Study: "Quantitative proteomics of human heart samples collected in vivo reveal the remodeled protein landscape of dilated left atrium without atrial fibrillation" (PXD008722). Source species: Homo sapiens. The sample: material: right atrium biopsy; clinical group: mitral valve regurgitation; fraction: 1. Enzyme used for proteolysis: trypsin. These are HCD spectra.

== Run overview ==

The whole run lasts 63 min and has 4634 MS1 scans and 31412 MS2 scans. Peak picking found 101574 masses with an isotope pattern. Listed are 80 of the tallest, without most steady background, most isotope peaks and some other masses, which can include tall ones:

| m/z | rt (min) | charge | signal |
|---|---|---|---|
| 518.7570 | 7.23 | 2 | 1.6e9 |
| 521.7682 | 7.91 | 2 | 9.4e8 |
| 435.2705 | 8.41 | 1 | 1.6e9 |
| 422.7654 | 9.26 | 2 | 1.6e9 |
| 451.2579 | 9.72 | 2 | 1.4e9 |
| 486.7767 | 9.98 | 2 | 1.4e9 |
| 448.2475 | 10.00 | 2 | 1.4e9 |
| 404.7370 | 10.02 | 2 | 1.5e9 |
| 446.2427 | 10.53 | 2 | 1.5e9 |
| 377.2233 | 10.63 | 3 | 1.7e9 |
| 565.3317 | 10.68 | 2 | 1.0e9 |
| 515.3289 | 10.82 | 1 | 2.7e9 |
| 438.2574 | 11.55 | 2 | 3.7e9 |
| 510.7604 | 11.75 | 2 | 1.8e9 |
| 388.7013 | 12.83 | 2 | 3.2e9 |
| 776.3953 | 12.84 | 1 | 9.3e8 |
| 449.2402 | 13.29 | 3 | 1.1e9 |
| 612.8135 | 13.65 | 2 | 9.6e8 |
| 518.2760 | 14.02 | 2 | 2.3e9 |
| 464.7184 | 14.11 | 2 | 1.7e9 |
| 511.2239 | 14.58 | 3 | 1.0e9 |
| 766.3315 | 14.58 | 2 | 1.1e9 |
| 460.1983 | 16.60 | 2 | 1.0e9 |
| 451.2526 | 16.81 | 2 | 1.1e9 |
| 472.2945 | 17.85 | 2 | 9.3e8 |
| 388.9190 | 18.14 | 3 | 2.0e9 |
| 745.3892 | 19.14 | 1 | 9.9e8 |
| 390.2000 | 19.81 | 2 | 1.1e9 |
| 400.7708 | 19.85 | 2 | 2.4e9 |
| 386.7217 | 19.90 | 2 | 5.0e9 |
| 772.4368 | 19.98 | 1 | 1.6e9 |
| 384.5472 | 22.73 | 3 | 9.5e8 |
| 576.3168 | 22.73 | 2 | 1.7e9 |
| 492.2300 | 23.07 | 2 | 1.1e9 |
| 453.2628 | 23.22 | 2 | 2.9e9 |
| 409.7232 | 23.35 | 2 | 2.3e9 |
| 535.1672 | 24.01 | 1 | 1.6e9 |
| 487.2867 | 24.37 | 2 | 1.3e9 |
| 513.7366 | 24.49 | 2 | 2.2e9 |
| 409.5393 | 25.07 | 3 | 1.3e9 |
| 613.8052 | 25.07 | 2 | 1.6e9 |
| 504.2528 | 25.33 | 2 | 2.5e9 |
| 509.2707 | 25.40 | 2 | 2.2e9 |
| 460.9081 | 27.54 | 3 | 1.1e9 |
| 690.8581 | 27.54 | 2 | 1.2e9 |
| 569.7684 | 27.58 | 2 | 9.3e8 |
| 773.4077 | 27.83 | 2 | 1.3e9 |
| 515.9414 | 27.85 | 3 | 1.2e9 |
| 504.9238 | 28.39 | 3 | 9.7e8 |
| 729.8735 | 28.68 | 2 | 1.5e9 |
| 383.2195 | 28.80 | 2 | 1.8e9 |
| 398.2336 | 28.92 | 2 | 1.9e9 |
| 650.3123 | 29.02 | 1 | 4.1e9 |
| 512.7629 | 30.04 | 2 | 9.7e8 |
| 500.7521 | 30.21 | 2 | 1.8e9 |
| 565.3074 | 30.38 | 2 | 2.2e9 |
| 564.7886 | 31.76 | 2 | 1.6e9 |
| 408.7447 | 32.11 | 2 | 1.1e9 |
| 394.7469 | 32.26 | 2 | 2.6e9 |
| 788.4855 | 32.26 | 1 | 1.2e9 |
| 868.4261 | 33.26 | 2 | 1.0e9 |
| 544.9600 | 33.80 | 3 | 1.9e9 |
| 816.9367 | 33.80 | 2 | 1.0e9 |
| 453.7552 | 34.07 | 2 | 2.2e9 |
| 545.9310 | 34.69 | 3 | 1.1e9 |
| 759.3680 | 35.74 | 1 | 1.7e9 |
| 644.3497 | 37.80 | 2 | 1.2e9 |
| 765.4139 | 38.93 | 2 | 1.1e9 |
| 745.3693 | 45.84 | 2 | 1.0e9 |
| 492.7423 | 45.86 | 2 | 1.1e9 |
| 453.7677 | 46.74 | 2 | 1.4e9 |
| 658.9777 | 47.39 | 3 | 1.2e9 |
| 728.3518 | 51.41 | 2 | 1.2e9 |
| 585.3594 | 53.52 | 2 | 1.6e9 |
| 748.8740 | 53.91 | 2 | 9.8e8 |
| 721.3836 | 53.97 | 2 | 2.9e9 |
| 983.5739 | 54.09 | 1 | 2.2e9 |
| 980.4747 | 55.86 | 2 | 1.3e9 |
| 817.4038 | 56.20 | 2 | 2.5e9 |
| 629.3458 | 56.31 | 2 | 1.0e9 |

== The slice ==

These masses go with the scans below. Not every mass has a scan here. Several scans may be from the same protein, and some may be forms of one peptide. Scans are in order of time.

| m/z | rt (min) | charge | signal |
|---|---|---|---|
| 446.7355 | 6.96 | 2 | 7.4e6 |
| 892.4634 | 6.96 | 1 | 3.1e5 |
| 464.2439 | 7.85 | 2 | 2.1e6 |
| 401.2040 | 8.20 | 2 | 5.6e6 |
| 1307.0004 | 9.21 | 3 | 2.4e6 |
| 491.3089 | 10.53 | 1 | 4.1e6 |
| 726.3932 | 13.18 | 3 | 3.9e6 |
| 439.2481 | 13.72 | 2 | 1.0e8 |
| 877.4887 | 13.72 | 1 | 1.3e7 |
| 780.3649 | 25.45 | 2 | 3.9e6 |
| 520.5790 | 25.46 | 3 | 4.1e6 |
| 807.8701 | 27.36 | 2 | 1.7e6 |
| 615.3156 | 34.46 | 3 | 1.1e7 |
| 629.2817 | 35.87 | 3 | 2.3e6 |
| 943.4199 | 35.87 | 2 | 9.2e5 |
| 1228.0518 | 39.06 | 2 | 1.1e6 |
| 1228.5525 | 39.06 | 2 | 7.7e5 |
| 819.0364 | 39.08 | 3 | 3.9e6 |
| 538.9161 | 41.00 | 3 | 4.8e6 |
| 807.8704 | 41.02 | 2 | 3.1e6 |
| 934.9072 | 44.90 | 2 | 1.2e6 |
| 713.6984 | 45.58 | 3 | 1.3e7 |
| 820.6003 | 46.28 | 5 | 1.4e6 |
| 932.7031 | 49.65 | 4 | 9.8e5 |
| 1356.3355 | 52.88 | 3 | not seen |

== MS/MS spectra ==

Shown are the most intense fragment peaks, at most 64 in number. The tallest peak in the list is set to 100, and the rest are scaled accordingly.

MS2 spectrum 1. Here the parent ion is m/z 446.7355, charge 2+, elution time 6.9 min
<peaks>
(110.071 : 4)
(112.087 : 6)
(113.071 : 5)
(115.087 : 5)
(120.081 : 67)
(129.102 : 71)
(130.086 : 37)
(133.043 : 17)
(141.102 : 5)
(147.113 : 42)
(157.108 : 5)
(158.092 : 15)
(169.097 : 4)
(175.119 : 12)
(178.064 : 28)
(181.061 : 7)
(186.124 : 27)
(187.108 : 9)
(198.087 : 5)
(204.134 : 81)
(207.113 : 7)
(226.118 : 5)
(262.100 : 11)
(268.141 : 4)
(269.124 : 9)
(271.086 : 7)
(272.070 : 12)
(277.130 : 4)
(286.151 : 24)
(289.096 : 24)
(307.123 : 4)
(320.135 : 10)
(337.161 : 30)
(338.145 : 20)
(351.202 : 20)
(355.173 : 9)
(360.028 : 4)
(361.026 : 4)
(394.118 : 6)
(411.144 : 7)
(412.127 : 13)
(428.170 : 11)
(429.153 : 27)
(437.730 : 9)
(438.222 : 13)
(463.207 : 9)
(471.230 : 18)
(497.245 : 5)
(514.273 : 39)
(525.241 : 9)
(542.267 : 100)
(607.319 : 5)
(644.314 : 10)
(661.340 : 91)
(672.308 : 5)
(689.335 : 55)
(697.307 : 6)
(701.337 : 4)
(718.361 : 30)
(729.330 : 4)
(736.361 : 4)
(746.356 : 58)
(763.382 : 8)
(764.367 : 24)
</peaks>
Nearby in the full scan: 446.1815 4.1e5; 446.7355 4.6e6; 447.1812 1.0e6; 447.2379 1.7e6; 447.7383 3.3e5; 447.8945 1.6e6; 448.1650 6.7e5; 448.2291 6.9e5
Match: REAGGAFGK, 99%
Matched peaks: {"542.267": "b6", "661.340": "a7", "204.134": "y2", "129.102": "y1-H2O", "120.081": "imm F", "746.356": "b8", "689.335": "b7", "147.113": "y1", "514.273": "a6", "130.086": "y1-NH3", "718.361": "a8", "186.124": "y2-H2O", "286.151": "b2", "351.202": "y3", "471.230": "b5", "438.222": "parent-NH3++", "437.730": "parent-H2O++", "187.108": "y2-NH3", "525.241": "b6-NH3", "269.124": "b2-NH3", "112.087": "imm R-NH3", "672.308": "b7-NH3", "607.319": "y7", "729.330": "b8-NH3", "268.141": "b2-H2O", "736.361": "y8"}

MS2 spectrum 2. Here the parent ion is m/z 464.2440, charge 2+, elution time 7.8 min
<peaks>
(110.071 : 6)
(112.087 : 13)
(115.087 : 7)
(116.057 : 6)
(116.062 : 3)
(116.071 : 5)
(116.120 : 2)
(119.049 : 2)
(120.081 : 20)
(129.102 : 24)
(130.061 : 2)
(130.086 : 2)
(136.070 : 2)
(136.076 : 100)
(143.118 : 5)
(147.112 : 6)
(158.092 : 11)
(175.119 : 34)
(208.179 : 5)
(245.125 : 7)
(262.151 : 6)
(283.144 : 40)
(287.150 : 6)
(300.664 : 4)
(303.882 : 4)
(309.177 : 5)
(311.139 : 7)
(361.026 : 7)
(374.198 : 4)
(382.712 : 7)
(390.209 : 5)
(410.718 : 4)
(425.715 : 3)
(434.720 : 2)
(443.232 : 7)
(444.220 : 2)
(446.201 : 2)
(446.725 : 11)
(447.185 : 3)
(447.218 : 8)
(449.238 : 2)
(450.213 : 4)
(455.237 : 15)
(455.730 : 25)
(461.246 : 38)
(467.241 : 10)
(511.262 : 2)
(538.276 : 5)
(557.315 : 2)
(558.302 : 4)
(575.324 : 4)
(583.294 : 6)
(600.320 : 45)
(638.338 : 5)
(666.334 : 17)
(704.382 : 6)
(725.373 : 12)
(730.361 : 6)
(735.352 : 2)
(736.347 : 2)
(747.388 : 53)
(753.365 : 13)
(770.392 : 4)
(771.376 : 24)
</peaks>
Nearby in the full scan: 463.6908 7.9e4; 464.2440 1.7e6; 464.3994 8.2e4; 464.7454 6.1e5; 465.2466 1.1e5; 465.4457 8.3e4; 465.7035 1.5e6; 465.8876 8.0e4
Match: YFRAQSR, 99%
Matched peaks: {"136.076": "imm Y", "747.388": "y6-NH3", "600.320": "y5-NH3", "283.144": "a2", "461.246": "y4", "175.119": "y1", "455.730": "parent-NH3++", "120.081": "imm F", "666.334": "b5", "455.237": "parent-H2O++", "112.087": "imm R-NH3", "753.365": "b6", "725.373": "a6", "158.092": "y1-NH3", "467.241": "b3", "311.139": "b2", "382.712": "y6++", "245.125": "y2-NH3", "443.232": "y4-H2O", "262.151": "y2", "390.209": "y3", "309.177": "y5++", "638.338": "a5", "538.276": "b4", "300.664": "y5-NH3++", "374.198": "y6-NH3++", "450.213": "b3-NH3", "444.220": "y4-NH3", "736.347": "b6-NH3", "735.352": "b6-H2O"}

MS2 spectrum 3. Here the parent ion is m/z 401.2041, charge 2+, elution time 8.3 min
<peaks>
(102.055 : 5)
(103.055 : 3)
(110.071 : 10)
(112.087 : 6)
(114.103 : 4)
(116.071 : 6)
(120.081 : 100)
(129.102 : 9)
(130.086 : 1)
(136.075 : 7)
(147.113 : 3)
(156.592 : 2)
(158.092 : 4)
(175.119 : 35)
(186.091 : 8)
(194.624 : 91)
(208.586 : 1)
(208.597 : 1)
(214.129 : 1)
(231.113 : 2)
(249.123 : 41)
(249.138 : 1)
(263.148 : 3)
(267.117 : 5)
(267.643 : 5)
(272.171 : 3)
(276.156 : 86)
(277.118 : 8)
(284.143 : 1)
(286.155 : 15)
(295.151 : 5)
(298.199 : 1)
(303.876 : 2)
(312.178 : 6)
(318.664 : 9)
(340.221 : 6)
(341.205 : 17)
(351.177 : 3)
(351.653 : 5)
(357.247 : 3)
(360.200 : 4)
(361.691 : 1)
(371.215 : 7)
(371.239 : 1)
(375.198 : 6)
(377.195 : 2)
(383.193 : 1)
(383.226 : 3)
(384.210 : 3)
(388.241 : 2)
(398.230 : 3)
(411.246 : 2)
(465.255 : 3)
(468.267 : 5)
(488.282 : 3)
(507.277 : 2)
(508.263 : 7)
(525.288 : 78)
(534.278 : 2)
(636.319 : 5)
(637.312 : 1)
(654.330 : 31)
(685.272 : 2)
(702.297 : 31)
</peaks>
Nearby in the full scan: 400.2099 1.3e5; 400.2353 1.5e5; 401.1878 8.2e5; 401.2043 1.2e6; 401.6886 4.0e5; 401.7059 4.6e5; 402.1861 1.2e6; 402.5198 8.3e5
Match: FEGGVHR, 99%
Matched peaks: {"120.081": "imm F", "525.288": "y5", "249.123": "a2", "175.119": "y1", "654.330": "y6", "110.071": "imm H", "318.664": "y6-H2O++", "277.118": "b2", "508.263": "y5-NH3", "312.178": "y2", "112.087": "imm R-NH3", "468.267": "y4", "102.055": "imm E", "636.319": "y6-H2O", "295.151": "y2-NH3", "158.092": "y1-NH3", "263.148": "y5++", "351.177": "internal-GGVH", "411.246": "y3"}

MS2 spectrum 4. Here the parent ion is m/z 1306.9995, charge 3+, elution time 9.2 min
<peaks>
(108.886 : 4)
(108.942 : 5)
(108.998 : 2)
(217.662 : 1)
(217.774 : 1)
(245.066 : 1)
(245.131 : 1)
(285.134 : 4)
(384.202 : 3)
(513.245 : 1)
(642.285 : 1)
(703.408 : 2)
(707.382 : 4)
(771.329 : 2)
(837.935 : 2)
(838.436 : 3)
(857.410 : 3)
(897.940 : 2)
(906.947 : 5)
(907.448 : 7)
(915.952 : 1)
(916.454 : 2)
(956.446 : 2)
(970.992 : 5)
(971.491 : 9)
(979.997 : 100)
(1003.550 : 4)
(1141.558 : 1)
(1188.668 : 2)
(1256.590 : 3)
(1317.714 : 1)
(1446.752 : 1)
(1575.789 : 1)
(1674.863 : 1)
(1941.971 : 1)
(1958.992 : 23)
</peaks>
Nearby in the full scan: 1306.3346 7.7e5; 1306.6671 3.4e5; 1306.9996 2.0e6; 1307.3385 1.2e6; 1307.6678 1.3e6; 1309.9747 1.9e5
Match: ASGAGGQHVNTTDSAVRIVHLPTGVVSEC(+57.02)QQERSQLK selected as M+2, 55%
Matched peaks: {"979.997": "b20++", "1958.992": "b20", "971.491": "b20-NH3++", "970.992": "b20-H2O++", "1941.971": "b20-NH3", "642.285": "b14++", "1317.714": "y23++"}

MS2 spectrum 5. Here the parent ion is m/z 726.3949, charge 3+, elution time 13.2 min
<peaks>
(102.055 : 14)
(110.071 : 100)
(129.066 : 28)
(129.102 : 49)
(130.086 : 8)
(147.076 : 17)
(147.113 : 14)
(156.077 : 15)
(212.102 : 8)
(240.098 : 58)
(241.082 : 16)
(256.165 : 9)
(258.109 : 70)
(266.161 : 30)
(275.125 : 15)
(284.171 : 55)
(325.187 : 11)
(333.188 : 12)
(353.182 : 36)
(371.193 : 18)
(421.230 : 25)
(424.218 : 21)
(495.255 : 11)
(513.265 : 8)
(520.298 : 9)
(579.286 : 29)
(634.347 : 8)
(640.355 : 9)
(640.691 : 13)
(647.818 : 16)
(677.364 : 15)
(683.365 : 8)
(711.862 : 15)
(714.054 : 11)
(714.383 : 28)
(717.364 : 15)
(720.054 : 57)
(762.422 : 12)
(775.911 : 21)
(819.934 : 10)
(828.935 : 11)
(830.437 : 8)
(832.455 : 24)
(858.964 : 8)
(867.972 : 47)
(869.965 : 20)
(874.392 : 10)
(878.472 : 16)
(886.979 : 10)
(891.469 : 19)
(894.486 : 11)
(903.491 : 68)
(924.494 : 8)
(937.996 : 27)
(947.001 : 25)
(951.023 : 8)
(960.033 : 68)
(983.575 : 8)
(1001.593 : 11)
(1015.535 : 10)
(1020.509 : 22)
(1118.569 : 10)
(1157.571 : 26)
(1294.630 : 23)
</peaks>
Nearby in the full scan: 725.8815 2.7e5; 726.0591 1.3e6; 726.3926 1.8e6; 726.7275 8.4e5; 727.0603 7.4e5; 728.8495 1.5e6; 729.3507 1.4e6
Match: EQLAALKKHHEEEIVHHK selected as M+1, 99%
Matched peaks: {"110.071": "imm H", "258.109": "b2", "903.491": "y15++", "960.033": "y16++", "240.098": "b2-H2O", "720.054": "parent-H2O+++", "284.171": "y2", "129.102": "y1-H2O", "867.972": "y14++", "353.182": "b3-H2O", "266.161": "y2-H2O", "579.286": "y9++", "937.996": "b16-H2O++", "1157.571": "y9", "947.001": "b16++", "421.230": "y3", "832.455": "y13++", "1294.630": "y10", "1020.509": "y8", "775.911": "y12++", "424.218": "b4-H2O", "869.965": "b15-NH3++", "891.469": "y7", "371.193": "b3", "878.472": "b15++", "241.082": "b2-NH3", "647.818": "y10++", "711.862": "y11++", "275.125": "internal-HH", "147.113": "y1", "102.055": "a1", "640.691": "y16+++ 13C", "762.422": "y6", "1001.593": "b9-H2O", "894.486": "y15-H2O++", "495.255": "b5-H2O", "828.935": "b14++", "1015.535": "b17++", "819.934": "b14-H2O++", "520.298": "y4", "640.355": "y16+++", "256.165": "internal-LAA", "130.086": "y1-NH3", "858.964": "y14-H2O++", "951.023": "y16-H2O++", "634.347": "b11-H2O++", "513.265": "b5"}

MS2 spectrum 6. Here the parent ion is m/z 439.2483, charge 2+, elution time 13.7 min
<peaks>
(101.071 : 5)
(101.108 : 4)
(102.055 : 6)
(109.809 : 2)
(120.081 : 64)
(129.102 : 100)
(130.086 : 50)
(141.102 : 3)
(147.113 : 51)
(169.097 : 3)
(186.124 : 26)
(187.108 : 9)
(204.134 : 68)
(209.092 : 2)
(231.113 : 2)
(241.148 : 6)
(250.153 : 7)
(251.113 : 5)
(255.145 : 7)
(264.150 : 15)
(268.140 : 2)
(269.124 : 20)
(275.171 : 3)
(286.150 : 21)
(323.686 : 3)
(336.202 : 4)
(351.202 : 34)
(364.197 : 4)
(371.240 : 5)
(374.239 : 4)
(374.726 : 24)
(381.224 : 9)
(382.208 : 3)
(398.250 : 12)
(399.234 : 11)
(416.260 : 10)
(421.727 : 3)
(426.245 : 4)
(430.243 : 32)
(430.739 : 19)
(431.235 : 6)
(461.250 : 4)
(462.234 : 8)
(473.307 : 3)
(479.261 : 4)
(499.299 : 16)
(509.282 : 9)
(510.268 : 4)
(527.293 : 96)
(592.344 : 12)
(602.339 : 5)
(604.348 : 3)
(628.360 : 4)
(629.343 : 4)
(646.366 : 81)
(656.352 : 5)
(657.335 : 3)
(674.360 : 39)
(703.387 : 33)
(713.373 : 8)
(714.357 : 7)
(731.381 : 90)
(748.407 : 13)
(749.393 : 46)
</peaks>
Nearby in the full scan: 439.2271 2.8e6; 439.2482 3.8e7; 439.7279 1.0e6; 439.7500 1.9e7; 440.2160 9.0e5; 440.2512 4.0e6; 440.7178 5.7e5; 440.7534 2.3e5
Match: ERIQFGK, 99%
Matched peaks: {"129.102": "y1-H2O", "527.293": "b4", "731.381": "b6", "646.366": "a5", "204.134": "y2", "120.081": "imm F", "147.113": "y1", "130.086": "y1-NH3", "674.360": "b5", "351.202": "y3", "703.387": "a6", "430.243": "parent-H2O++", "186.124": "y2-H2O", "374.726": "y6++", "286.150": "b2", "269.124": "b2-NH3", "499.299": "a4", "264.150": "b4++", "592.344": "y5", "398.250": "internal-RIQ", "399.234": "b3", "381.224": "b3-H2O", "187.108": "y2-NH3", "509.282": "b4-H2O", "713.373": "b6-H2O", "462.234": "y4-NH3", "714.357": "b6-NH3", "255.145": "b4-H2O++", "102.055": "a1", "371.240": "a3", "101.071": "imm Q", "656.352": "b5-H2O", "101.108": "imm K", "479.261": "y4", "510.268": "b4-NH3", "461.250": "y4-H2O", "657.335": "b5-NH3", "382.208": "b3-NH3", "268.140": "b2-H2O"}

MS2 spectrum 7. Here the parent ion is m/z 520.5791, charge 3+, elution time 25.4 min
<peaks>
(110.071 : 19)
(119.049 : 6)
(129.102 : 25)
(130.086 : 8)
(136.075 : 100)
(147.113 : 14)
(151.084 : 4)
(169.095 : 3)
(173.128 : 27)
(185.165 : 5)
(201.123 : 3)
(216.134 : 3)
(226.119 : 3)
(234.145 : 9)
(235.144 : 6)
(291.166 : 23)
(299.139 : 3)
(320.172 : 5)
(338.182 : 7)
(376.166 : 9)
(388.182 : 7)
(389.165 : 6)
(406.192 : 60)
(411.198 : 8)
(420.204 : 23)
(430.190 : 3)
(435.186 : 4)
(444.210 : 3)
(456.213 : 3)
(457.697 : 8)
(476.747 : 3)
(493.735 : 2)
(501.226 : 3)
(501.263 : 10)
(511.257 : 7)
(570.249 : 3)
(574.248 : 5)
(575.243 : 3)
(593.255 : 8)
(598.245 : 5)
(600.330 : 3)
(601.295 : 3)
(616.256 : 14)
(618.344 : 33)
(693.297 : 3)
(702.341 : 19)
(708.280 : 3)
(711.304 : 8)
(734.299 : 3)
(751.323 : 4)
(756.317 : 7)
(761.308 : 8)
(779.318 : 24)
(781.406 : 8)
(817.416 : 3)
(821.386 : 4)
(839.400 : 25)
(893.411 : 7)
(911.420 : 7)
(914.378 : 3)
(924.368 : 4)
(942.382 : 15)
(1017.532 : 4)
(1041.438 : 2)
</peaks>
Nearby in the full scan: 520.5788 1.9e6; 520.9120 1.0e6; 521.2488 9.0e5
Match: ADKEGDYYVLN(+0.98)GSK, 99%
Matched peaks: {"136.075": "imm Y", "406.192": "y4", "618.344": "y6", "129.102": "y1-H2O", "779.318": "b7", "291.166": "y3", "942.382": "b8", "147.113": "y1", "616.256": "b6", "501.263": "y5-H2O", "234.145": "y2", "781.406": "y7", "761.308": "b7-H2O", "130.086": "y1-NH3", "388.182": "y4-H2O", "389.165": "y4-NH3", "598.245": "b6-H2O", "924.368": "b8-H2O", "751.323": "a7", "430.190": "internal-DKEG", "216.134": "y2-H2O", "444.210": "b4", "600.330": "y6-H2O", "501.226": "b5"}

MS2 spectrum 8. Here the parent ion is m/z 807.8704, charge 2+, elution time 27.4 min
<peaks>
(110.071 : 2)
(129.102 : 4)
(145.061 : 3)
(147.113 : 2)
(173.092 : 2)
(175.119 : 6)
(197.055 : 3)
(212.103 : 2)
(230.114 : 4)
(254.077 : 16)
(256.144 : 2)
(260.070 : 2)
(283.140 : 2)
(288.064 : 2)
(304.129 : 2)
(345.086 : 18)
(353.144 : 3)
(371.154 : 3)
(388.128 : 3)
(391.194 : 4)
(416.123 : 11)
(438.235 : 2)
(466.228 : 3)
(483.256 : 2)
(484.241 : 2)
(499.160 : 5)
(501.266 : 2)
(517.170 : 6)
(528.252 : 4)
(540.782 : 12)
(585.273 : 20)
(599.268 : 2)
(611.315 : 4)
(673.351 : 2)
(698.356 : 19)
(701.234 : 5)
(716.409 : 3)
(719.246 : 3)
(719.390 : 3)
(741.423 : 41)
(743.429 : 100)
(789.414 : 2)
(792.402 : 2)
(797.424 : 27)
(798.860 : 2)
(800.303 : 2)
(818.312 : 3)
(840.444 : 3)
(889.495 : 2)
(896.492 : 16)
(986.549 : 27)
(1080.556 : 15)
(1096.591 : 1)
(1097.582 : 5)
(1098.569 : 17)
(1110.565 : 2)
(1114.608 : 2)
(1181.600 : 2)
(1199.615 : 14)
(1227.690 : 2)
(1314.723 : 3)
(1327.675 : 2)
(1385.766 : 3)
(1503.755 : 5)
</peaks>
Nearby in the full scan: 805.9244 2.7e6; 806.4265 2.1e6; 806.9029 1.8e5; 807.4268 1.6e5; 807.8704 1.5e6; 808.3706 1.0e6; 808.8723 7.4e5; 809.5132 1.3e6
Match: (+27.99)-DC(+57.02)GATWVVLGHSER, 50% or DC(+57.02)GAT(+27.99)WVVLGHSER, 25%
Matched peaks (top candidate): {"797.424": "y7", "585.273": "y5", "698.356": "y6", "896.492": "y8", "175.119": "y1", "701.234": "b6-H2O", "528.252": "y4", "230.114": "internal-GAT", "391.194": "y3", "818.312": "b7", "719.246": "b6", "798.860": "parent-H2O++", "800.303": "b7-H2O", "212.103": "internal-GAT-H2O", "110.071": "imm H"}

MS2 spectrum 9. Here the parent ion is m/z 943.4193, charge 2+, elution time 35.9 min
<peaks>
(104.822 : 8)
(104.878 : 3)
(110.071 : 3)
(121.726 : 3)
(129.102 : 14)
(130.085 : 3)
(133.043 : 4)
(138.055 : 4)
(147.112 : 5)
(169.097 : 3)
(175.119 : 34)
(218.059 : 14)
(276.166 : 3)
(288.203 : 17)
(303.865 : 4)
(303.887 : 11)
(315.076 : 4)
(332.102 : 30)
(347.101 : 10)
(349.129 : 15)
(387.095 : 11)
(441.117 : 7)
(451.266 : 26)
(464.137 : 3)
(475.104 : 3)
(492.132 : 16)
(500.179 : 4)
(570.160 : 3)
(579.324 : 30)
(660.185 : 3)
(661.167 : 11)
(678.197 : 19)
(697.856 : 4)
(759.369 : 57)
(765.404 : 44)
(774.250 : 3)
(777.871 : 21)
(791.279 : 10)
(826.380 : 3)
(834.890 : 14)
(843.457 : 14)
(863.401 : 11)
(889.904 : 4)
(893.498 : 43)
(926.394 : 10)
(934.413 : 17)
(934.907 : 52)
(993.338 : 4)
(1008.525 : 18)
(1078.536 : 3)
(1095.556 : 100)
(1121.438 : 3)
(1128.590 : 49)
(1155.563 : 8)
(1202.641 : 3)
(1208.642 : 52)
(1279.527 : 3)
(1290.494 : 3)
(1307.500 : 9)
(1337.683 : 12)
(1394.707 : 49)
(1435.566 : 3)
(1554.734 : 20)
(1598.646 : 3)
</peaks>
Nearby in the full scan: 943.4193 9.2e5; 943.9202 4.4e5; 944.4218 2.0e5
Match: C(+57.02)GNC(+57.02)GEISDKWQYIR, 99%
Matched peaks: {"1095.556": "y8", "1208.642": "y9", "934.907": "parent-NH3++", "1394.707": "y11", "765.404": "y5", "893.498": "y6", "175.119": "y1", "332.102": "b3", "579.324": "y4", "451.266": "y3", "777.871": "y12++", "1554.734": "y12", "678.197": "b6", "1008.525": "y7", "288.203": "y2", "934.413": "parent-H2O++", "492.132": "b4", "218.059": "b2", "834.890": "y13++", "1337.683": "y10", "863.401": "y14++", "661.167": "b6-NH3", "347.101": "internal-C(+57.02)GE", "791.279": "b7", "133.043": "a1", "993.338": "b9", "697.856": "y11++", "315.076": "b3-NH3", "826.380": "y13-NH3++", "774.250": "b7-NH3", "1435.566": "b12", "1598.646": "b13", "660.185": "b6-H2O", "1290.494": "b11-NH3", "1078.536": "y8-NH3", "464.137": "a4", "475.104": "b4-NH3", "1121.438": "b10"}

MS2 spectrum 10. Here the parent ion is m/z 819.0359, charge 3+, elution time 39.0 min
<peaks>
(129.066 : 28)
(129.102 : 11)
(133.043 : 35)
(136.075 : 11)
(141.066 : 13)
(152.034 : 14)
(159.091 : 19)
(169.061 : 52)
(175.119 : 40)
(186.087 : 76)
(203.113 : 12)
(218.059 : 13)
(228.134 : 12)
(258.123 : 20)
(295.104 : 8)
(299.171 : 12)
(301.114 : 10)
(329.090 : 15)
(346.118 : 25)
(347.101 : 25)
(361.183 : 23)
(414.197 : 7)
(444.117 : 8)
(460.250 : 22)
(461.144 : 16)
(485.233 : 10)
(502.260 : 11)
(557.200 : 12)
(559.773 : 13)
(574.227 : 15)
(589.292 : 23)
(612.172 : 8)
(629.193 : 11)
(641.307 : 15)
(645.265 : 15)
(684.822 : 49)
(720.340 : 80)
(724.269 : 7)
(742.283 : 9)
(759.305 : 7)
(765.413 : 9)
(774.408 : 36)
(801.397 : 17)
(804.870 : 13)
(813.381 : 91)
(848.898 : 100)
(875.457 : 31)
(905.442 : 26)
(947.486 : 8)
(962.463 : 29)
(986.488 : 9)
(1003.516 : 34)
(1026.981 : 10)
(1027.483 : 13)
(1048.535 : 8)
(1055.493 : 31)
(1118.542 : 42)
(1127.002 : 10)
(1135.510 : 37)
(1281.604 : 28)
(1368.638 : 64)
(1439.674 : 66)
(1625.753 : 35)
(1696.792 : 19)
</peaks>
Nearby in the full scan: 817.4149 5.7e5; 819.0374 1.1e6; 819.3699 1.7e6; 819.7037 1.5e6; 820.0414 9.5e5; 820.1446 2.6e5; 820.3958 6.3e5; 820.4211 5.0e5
Match: GQC(+57.02)GENLAWASYDQTGKEVADR, 99%
Matched peaks: {"848.898": "y15++", "813.381": "y14++", "720.340": "y13++", "186.087": "b2", "1439.674": "y13", "1368.638": "y12", "169.061": "b2-NH3", "684.822": "y12++", "1118.542": "y10", "175.119": "y1", "1135.510": "y20++", "774.408": "y7", "133.043": "imm C(cam)", "1625.753": "y14", "1003.516": "y9", "1055.493": "y19++", "875.457": "y8", "962.463": "y17++", "1281.604": "y11", "905.442": "y16++", "346.118": "b3", "347.101": "internal-C(+57.02)GE", "361.183": "y3", "589.292": "y5", "460.250": "y4", "258.123": "internal-AW", "1696.792": "y15", "159.091": "imm W", "461.144": "internal-C(+57.02)GEN", "329.090": "b3-NH3", "641.307": "y11++", "1027.483": "y18++ 13C", "559.773": "y10++", "218.059": "internal-C(+57.02)G", "804.870": "y14-NH3++", "228.134": "internal-NL", "299.171": "internal-NLA", "629.193": "b6-NH3", "136.075": "imm Y", "502.260": "y9++", "1127.002": "y20-NH3++", "301.114": "internal-GEN", "1026.981": "y18++", "986.488": "y9-NH3", "742.283": "b7-NH3", "759.305": "b7", "414.197": "internal-GENL"}

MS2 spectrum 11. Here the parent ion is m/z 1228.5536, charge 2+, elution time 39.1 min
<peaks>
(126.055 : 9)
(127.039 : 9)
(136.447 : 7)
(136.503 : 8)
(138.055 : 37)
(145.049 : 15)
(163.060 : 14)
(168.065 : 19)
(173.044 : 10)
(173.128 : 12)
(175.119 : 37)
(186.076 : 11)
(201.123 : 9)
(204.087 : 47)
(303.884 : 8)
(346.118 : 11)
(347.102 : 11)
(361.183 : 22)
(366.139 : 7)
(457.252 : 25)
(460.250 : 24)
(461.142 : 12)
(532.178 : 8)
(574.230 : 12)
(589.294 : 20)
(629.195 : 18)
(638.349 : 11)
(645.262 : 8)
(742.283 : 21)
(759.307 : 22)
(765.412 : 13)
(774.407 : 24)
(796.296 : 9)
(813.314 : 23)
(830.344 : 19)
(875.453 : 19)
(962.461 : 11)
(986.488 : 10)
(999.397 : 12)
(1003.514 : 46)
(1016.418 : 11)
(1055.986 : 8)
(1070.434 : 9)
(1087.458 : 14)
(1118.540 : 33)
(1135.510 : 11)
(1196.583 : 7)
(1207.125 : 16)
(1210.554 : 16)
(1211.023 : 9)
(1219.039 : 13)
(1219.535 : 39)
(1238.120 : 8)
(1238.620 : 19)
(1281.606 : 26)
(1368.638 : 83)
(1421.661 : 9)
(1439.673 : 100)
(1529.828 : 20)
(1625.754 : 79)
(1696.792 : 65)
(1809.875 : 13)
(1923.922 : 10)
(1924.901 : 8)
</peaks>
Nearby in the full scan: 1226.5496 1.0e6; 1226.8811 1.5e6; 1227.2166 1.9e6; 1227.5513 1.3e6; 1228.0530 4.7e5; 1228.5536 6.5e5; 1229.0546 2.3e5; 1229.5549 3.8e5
Match: GQC(+57.02)GENLAWASYDQTGKEVADR selected as M+1, 99%
Matched peaks: {"1439.673": "y13", "1368.638": "y12", "1625.754": "y14", "1696.792": "y15", "1003.514": "y9", "1219.535": "parent-NH3++", "175.119": "y1", "1118.540": "y10", "1281.606": "y11", "460.250": "y4", "774.407": "y7", "813.314": "b8-NH3", "361.183": "y3", "759.307": "b7", "742.283": "b7-NH3", "589.294": "y5", "875.453": "y8", "830.344": "b8", "629.195": "b6-NH3", "1087.458": "b10", "1219.039": "parent-H2O++", "1809.875": "y16", "999.397": "b9-NH3", "461.142": "internal-C(+57.02)GEN", "1016.418": "b9", "962.461": "y17++", "1135.510": "y20++", "347.102": "internal-C(+57.02)GE", "346.118": "b3", "1923.922": "y17", "986.488": "y9-NH3", "1421.661": "y13-H2O", "1070.434": "b10-NH3", "532.178": "b5"}

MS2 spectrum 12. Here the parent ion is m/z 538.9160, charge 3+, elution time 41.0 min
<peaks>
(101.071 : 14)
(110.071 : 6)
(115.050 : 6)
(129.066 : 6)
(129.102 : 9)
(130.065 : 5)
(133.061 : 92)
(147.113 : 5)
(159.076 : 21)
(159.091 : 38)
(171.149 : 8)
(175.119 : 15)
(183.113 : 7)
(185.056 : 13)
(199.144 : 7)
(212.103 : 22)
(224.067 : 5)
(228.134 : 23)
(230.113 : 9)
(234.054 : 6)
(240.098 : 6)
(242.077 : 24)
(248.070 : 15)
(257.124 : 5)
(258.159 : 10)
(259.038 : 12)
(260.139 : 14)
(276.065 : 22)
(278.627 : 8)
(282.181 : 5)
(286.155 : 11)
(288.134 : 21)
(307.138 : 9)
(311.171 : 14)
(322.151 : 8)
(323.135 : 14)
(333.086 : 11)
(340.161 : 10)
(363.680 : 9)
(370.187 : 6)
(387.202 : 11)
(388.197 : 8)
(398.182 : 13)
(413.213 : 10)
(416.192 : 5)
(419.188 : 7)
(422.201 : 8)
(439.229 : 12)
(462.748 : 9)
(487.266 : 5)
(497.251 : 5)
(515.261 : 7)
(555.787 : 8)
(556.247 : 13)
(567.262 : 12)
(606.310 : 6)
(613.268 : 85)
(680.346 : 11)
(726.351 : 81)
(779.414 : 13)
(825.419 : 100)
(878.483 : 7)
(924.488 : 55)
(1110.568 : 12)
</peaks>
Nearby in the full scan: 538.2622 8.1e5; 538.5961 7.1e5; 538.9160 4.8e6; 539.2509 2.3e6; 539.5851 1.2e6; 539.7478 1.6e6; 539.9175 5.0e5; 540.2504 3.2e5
Match: DC(+57.02)GATWVVLGHS(+27.99)ER, 90%
Matched peaks: {"825.419": "y7", "613.268": "y5", "726.351": "y6", "924.488": "y8", "159.091": "imm W", "212.103": "internal-GAT-H2O", "276.065": "b2", "288.134": "internal-TW", "248.070": "a2", "175.119": "y1", "101.071": "internal-GA-CO", "260.139": "internal-TW-CO", "556.247": "y4", "1110.568": "y9", "333.086": "b3", "387.202": "internal-TWV", "286.155": "internal-WV", "413.213": "y7++", "258.159": "internal-WV-CO", "462.748": "y8++", "363.680": "y6++", "230.113": "internal-GAT", "307.138": "y5++", "278.627": "y4++", "171.149": "internal-VV-CO", "555.787": "y9++", "199.144": "internal-VV", "419.188": "y3", "110.071": "imm H", "606.310": "y10++", "129.066": "internal-GA", "416.192": "internal-GATW"}

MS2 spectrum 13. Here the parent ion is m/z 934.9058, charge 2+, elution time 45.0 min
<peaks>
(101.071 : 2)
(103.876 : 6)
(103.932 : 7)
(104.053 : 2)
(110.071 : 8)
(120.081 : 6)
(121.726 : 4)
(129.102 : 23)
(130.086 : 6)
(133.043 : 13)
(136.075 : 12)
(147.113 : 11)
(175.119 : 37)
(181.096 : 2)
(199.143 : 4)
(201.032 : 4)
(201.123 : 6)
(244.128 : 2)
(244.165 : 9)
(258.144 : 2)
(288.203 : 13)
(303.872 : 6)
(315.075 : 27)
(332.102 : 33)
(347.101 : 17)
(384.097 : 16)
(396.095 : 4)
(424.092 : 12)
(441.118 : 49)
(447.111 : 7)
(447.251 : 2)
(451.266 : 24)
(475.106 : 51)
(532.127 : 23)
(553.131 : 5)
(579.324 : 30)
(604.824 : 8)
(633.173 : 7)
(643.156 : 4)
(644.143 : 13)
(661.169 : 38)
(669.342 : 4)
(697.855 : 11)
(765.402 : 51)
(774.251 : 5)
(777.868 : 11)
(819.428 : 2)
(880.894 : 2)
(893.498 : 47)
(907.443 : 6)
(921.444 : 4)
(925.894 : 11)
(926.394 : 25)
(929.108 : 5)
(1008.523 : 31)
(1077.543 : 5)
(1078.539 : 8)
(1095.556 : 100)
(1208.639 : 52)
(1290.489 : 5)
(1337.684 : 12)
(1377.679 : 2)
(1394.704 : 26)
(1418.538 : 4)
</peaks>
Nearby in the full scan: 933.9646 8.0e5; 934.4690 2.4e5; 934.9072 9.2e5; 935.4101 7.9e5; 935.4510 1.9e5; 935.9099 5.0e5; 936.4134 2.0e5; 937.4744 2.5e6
Against scan 9, the neutral mass is about 17.03 Da lighter. Shared peaks include that scan's y6, y7, y8, y9, y10, y11, y11++ and y12++. Moved by the same mass: scan 9's b2 to 201.032, b3 to 315.075, b4 to 475.106, b6 to 661.169, b7 to 774.251.
Match: C(+39.99)GNC(+57.02)GEISDKWQYIR, 75%
Matched peaks: {"1095.556": "y8", "1208.639": "y9", "765.402": "y5", "475.106": "b4", "893.498": "y6", "661.169": "b6", "175.119": "y1", "332.102": "internal-GNC(+57.02)", "1008.523": "y7", "579.324": "y4", "315.075": "b3", "1394.704": "y11", "926.394": "parent-NH3++", "451.266": "y3", "532.127": "b5", "347.101": "internal-C(+57.02)GE", "288.203": "y2", "644.143": "b6-NH3", "133.043": "imm C(cam)", "136.075": "imm Y", "1337.684": "y10", "697.855": "y11++", "777.868": "y12++", "925.894": "parent-H2O++", "604.824": "y9++", "1078.539": "y8-NH3", "633.173": "a6", "447.111": "a4", "201.123": "internal-IS", "1290.489": "b11", "1077.543": "y8-H2O", "774.251": "b7", "1418.538": "b12", "643.156": "b6-H2O", "669.342": "y10++", "201.032": "b2", "244.128": "internal-DK", "1377.679": "y11-NH3", "101.071": "imm Q"}

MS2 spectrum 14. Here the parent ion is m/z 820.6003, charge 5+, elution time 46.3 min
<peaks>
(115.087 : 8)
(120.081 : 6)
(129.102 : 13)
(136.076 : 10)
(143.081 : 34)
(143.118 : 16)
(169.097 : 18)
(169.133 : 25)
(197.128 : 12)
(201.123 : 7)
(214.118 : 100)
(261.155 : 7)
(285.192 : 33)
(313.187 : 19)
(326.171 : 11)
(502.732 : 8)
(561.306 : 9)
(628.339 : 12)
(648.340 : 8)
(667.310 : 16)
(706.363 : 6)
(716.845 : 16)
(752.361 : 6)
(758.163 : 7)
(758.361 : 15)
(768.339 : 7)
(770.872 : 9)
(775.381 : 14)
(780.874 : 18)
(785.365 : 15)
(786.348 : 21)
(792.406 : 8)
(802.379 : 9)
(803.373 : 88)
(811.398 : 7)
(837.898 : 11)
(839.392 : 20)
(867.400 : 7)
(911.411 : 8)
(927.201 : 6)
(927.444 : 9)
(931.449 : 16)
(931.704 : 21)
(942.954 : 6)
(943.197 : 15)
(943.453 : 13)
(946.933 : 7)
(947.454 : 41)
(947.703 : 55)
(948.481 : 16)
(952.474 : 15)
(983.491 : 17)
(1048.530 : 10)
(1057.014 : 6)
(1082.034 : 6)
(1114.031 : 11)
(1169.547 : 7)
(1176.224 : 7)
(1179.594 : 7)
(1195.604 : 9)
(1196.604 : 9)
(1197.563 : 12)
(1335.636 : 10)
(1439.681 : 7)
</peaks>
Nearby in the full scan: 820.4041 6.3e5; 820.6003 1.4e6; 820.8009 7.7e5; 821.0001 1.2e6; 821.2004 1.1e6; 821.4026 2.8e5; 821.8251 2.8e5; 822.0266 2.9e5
Match: AAAVPVEFQEHHLSEVQNM(+15.99)ASEEKLEQVLSSM(+15.99)KENK, 90%
Matched peaks: {"214.118": "b3", "143.081": "b2", "285.192": "a4", "839.392": "y7", "313.187": "b4", "983.491": "y17++", "952.474": "y8", "129.102": "y1-H2O", "1197.563": "y30+++", "1114.031": "y19++", "326.171": "internal-PVE", "1335.636": "y23++", "115.087": "a2", "261.155": "y2", "1169.547": "y20-NH3++", "706.363": "b13-H2O++", "120.081": "imm F", "1057.014": "y18++", "1082.034": "y19-CH4SO++", "752.361": "y6"}

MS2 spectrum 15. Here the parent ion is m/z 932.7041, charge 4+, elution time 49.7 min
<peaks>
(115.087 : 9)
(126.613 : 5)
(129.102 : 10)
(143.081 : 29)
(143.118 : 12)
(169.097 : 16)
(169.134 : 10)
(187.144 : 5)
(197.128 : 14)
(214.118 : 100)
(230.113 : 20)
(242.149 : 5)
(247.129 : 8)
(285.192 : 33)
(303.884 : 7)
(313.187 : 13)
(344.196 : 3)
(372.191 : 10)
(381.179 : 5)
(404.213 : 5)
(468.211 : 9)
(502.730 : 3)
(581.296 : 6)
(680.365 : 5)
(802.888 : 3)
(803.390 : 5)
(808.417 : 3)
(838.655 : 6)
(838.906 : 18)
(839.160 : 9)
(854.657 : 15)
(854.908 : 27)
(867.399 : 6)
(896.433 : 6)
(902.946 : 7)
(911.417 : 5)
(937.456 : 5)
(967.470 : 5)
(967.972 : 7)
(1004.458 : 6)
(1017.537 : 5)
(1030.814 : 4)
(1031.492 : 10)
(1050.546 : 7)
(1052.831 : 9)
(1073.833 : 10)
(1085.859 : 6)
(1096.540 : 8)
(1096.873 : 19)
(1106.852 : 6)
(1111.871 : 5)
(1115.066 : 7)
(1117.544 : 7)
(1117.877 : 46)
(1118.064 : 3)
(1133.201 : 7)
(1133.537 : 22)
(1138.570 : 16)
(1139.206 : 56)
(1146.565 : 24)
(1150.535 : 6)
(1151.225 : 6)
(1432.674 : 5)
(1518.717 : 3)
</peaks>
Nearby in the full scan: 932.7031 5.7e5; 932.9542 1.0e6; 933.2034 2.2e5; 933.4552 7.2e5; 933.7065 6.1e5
Compared with scan 14, the neutral mass is about 371.18 Da lighter. The peaks in common include that scan's b2, b3 and b4. Shifted by that mass, divided by the ion's charge: that scan's y6 to 381.179 (y3 here), y7 to 468.211 (y4 here), y8 to 581.296 (y5 here), y30+++ to 1073.833 (y27+++ here).
Match: AAAVPVEFQEHHLSEVQNM(+15.99)ASEEKLEQVLSSM(+15.99)K, 90%
Matched peaks: {"214.118": "b3", "1139.206": "y29+++", "285.192": "a4", "143.081": "b2", "313.187": "b4", "129.102": "y1-H2O", "1073.833": "y27+++", "115.087": "a2", "468.211": "y4", "1050.546": "y9", "1106.852": "y28+++", "581.296": "y5", "937.456": "y8", "404.213": "y4-CH4SO", "242.149": "internal-AAV", "680.365": "y6", "381.179": "y3", "1030.814": "y26+++", "808.417": "y7"}

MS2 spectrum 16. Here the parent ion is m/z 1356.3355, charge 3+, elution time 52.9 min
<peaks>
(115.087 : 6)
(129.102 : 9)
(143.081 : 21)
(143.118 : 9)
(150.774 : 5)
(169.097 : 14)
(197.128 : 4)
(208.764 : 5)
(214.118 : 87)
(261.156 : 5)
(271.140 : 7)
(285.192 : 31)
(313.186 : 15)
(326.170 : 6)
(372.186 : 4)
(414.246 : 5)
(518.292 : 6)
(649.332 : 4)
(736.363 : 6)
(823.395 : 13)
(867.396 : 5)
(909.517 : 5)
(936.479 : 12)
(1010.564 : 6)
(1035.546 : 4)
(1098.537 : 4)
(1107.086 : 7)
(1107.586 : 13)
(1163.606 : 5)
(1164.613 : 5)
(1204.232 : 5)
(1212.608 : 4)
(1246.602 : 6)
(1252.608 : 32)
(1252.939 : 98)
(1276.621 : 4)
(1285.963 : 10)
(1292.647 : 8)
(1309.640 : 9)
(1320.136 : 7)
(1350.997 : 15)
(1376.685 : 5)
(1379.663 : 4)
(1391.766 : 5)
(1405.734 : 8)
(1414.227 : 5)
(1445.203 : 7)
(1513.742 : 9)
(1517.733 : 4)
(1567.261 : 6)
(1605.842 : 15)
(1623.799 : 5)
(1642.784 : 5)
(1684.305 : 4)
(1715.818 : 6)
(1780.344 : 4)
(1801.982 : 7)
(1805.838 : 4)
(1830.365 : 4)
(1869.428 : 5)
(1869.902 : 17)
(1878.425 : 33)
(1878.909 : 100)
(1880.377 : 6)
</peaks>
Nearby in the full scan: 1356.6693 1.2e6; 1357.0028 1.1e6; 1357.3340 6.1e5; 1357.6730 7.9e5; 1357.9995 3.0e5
Relative to scan 14, this peptide measures about 31.98 Da lighter. Recurring here: scan 14's b2, b3, b4 and y2.
Match: AAAVPVEFQEHHLSEVQNMASEEKLEQVLSSMKENK, 90%
Matched peaks: {"214.118": "b3", "285.192": "a4", "143.081": "b2", "313.186": "b4", "823.395": "y7", "936.479": "y8", "129.102": "y1-H2O", "1405.734": "y12", "1292.647": "y11", "326.170": "internal-PVE", "736.363": "y6", "115.087": "a2", "518.292": "y4", "261.156": "y2", "1164.613": "y10 13C", "1163.606": "y10", "1035.546": "y9", "649.332": "y5", "372.186": "y3-H2O", "1379.663": "b25-NH3++"}

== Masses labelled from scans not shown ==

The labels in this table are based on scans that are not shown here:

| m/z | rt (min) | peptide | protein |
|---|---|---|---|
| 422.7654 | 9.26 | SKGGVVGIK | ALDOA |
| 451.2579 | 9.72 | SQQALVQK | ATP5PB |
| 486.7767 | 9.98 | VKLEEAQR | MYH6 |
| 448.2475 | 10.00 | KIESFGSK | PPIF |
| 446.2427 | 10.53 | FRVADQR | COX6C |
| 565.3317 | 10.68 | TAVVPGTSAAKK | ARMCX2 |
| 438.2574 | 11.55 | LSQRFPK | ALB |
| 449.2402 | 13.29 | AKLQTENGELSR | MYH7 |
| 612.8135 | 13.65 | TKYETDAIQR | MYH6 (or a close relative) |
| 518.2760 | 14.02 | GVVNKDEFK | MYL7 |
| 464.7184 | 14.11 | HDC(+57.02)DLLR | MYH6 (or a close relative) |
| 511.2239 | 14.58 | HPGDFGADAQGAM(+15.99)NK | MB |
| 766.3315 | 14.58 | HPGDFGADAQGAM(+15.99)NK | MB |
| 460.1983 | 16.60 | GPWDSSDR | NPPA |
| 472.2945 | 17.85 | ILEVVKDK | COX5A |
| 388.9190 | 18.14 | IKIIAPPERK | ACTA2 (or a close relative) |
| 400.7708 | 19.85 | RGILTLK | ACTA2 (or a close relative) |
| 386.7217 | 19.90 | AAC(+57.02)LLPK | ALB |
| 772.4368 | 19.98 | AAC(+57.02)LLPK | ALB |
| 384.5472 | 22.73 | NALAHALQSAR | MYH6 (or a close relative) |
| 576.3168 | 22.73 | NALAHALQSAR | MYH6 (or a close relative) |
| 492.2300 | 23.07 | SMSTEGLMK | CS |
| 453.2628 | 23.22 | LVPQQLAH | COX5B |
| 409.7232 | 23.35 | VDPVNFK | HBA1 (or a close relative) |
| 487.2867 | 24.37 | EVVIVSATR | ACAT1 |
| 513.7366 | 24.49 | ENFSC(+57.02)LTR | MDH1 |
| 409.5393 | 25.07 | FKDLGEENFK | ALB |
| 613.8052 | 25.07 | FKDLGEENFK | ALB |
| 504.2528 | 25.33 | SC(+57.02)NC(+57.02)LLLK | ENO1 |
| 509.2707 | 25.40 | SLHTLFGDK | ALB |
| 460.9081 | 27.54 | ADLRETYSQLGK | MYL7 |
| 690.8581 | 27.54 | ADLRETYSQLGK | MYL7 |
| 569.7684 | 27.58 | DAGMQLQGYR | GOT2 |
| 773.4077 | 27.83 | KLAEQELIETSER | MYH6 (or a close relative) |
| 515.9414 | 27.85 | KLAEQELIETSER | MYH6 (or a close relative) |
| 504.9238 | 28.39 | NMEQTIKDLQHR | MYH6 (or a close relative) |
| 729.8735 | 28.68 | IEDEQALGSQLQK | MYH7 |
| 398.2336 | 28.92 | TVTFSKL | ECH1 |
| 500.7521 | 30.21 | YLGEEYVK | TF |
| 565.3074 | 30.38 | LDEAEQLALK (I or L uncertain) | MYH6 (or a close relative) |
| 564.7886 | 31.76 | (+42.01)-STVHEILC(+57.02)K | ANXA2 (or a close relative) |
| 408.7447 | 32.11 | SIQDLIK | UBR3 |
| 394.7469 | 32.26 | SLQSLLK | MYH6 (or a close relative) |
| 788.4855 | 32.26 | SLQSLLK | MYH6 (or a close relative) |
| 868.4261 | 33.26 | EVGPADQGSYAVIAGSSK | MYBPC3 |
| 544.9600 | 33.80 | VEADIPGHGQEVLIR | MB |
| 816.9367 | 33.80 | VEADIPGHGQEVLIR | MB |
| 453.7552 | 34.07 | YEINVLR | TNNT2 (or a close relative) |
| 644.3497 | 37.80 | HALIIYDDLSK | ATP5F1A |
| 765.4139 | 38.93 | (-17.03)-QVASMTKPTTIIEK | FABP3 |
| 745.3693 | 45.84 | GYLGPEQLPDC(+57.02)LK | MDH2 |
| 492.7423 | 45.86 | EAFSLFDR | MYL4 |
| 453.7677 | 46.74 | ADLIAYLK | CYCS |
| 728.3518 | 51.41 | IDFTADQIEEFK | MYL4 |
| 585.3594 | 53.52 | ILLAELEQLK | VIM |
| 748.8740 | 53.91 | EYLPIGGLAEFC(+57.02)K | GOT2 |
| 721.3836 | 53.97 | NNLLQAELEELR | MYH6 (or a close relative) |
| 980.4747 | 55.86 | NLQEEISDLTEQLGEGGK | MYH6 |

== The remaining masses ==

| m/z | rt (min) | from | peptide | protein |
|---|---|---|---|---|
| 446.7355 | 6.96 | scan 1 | REAGGAFGK | ATP5IF1 |
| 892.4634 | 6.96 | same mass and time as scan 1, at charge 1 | REAGGAFGK | ATP5IF1 |
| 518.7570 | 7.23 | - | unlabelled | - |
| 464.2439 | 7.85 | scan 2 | YFRAQSR | ATP5IF1 |
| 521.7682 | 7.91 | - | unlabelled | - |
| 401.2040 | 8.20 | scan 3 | FEGGVHR | MTRF1L |
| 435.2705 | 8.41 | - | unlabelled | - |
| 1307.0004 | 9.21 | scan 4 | ASGAGGQHVNTTDSAVRIVHLPTGVVSEC(+57.02)QQERSQLK selected as M+2 (uncertain) | MTRF1L, if the peptide is right |
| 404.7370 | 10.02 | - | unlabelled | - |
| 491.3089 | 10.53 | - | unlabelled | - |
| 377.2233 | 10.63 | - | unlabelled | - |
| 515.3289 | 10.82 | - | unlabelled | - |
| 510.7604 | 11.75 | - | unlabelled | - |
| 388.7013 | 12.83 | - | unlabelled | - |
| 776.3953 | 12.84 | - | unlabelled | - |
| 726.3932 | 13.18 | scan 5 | EQLAALKKHHEEEIVHHK selected as M+1 | ATP5IF1 |
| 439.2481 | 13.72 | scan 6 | ERIQFGK | ACADSB |
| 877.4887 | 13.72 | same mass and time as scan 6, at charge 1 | ERIQFGK | ACADSB |
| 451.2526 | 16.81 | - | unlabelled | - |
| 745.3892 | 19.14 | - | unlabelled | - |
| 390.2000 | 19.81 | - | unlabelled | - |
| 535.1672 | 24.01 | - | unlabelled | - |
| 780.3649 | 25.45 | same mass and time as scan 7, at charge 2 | ADKEGDYYVLN(+0.98)GSK | ACADSB |
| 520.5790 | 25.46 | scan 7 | ADKEGDYYVLN(+0.98)GSK | ACADSB |
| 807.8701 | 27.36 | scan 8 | (+27.99)-DC(+57.02)GATWVVLGHSER (uncertain) | TPI1, if the peptide is right |
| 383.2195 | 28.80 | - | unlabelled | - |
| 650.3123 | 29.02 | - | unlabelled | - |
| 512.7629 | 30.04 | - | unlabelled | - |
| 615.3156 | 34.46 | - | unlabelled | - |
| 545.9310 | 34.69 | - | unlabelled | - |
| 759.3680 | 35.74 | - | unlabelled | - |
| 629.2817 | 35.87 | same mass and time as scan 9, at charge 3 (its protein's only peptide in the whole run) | C(+57.02)GNC(+57.02)GEISDKWQYIR | CZIB (rests on one peptide) |
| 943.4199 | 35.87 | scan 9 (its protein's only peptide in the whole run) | C(+57.02)GNC(+57.02)GEISDKWQYIR | CZIB (rests on one peptide) |
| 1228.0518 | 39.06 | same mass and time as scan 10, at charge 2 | GQC(+57.02)GENLAWASYDQTGKEVADR | GLIPR2 |
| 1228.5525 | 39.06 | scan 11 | GQC(+57.02)GENLAWASYDQTGKEVADR selected as M+1 | GLIPR2 |
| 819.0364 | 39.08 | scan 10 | GQC(+57.02)GENLAWASYDQTGKEVADR | GLIPR2 |
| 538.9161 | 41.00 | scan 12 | DC(+57.02)GATWVVLGHS(+27.99)ER | TPI1 |
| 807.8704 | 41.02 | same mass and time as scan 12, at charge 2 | DC(+57.02)GATWVVLGHS(+27.99)ER | TPI1 |
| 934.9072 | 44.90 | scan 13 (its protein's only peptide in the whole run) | C(+39.99)GNC(+57.02)GEISDKWQYIR (uncertain) | CZIB, if the peptide is right (rests on one peptide) |
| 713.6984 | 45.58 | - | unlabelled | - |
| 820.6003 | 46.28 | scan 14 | AAAVPVEFQEHHLSEVQNM(+15.99)ASEEKLEQVLSSM(+15.99)KENK | IDH3B |
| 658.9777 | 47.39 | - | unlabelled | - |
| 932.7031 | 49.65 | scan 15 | AAAVPVEFQEHHLSEVQNM(+15.99)ASEEKLEQVLSSM(+15.99)K | IDH3B |
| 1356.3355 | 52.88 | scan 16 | AAAVPVEFQEHHLSEVQNMASEEKLEQVLSSMKENK | IDH3B |
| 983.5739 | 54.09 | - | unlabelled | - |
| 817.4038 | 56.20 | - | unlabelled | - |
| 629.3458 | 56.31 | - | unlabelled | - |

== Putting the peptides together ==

- Scans 1, 2 and 5: 3 peptides of ATPase inhibitor, mitochondrial (ATP5IF1, Q9UII2). These scans cover residues 41-49 and 58-82 of its 106 residues.
- Scans 6 and 7: 2 peptides of Short/branched chain specific acyl-CoA dehydrogenase, mitochondrial (ACADSB, P45954). These scans cover residues 192-205 and 318-324 of its 432 residues.
- Scans 14, 15 and 16: 2 peptides of Isocitrate dehydrogenase [NAD] subunit beta, mitochondrial (IDH3B, O43837). These scans cover residues 73-108 of its 385 residues.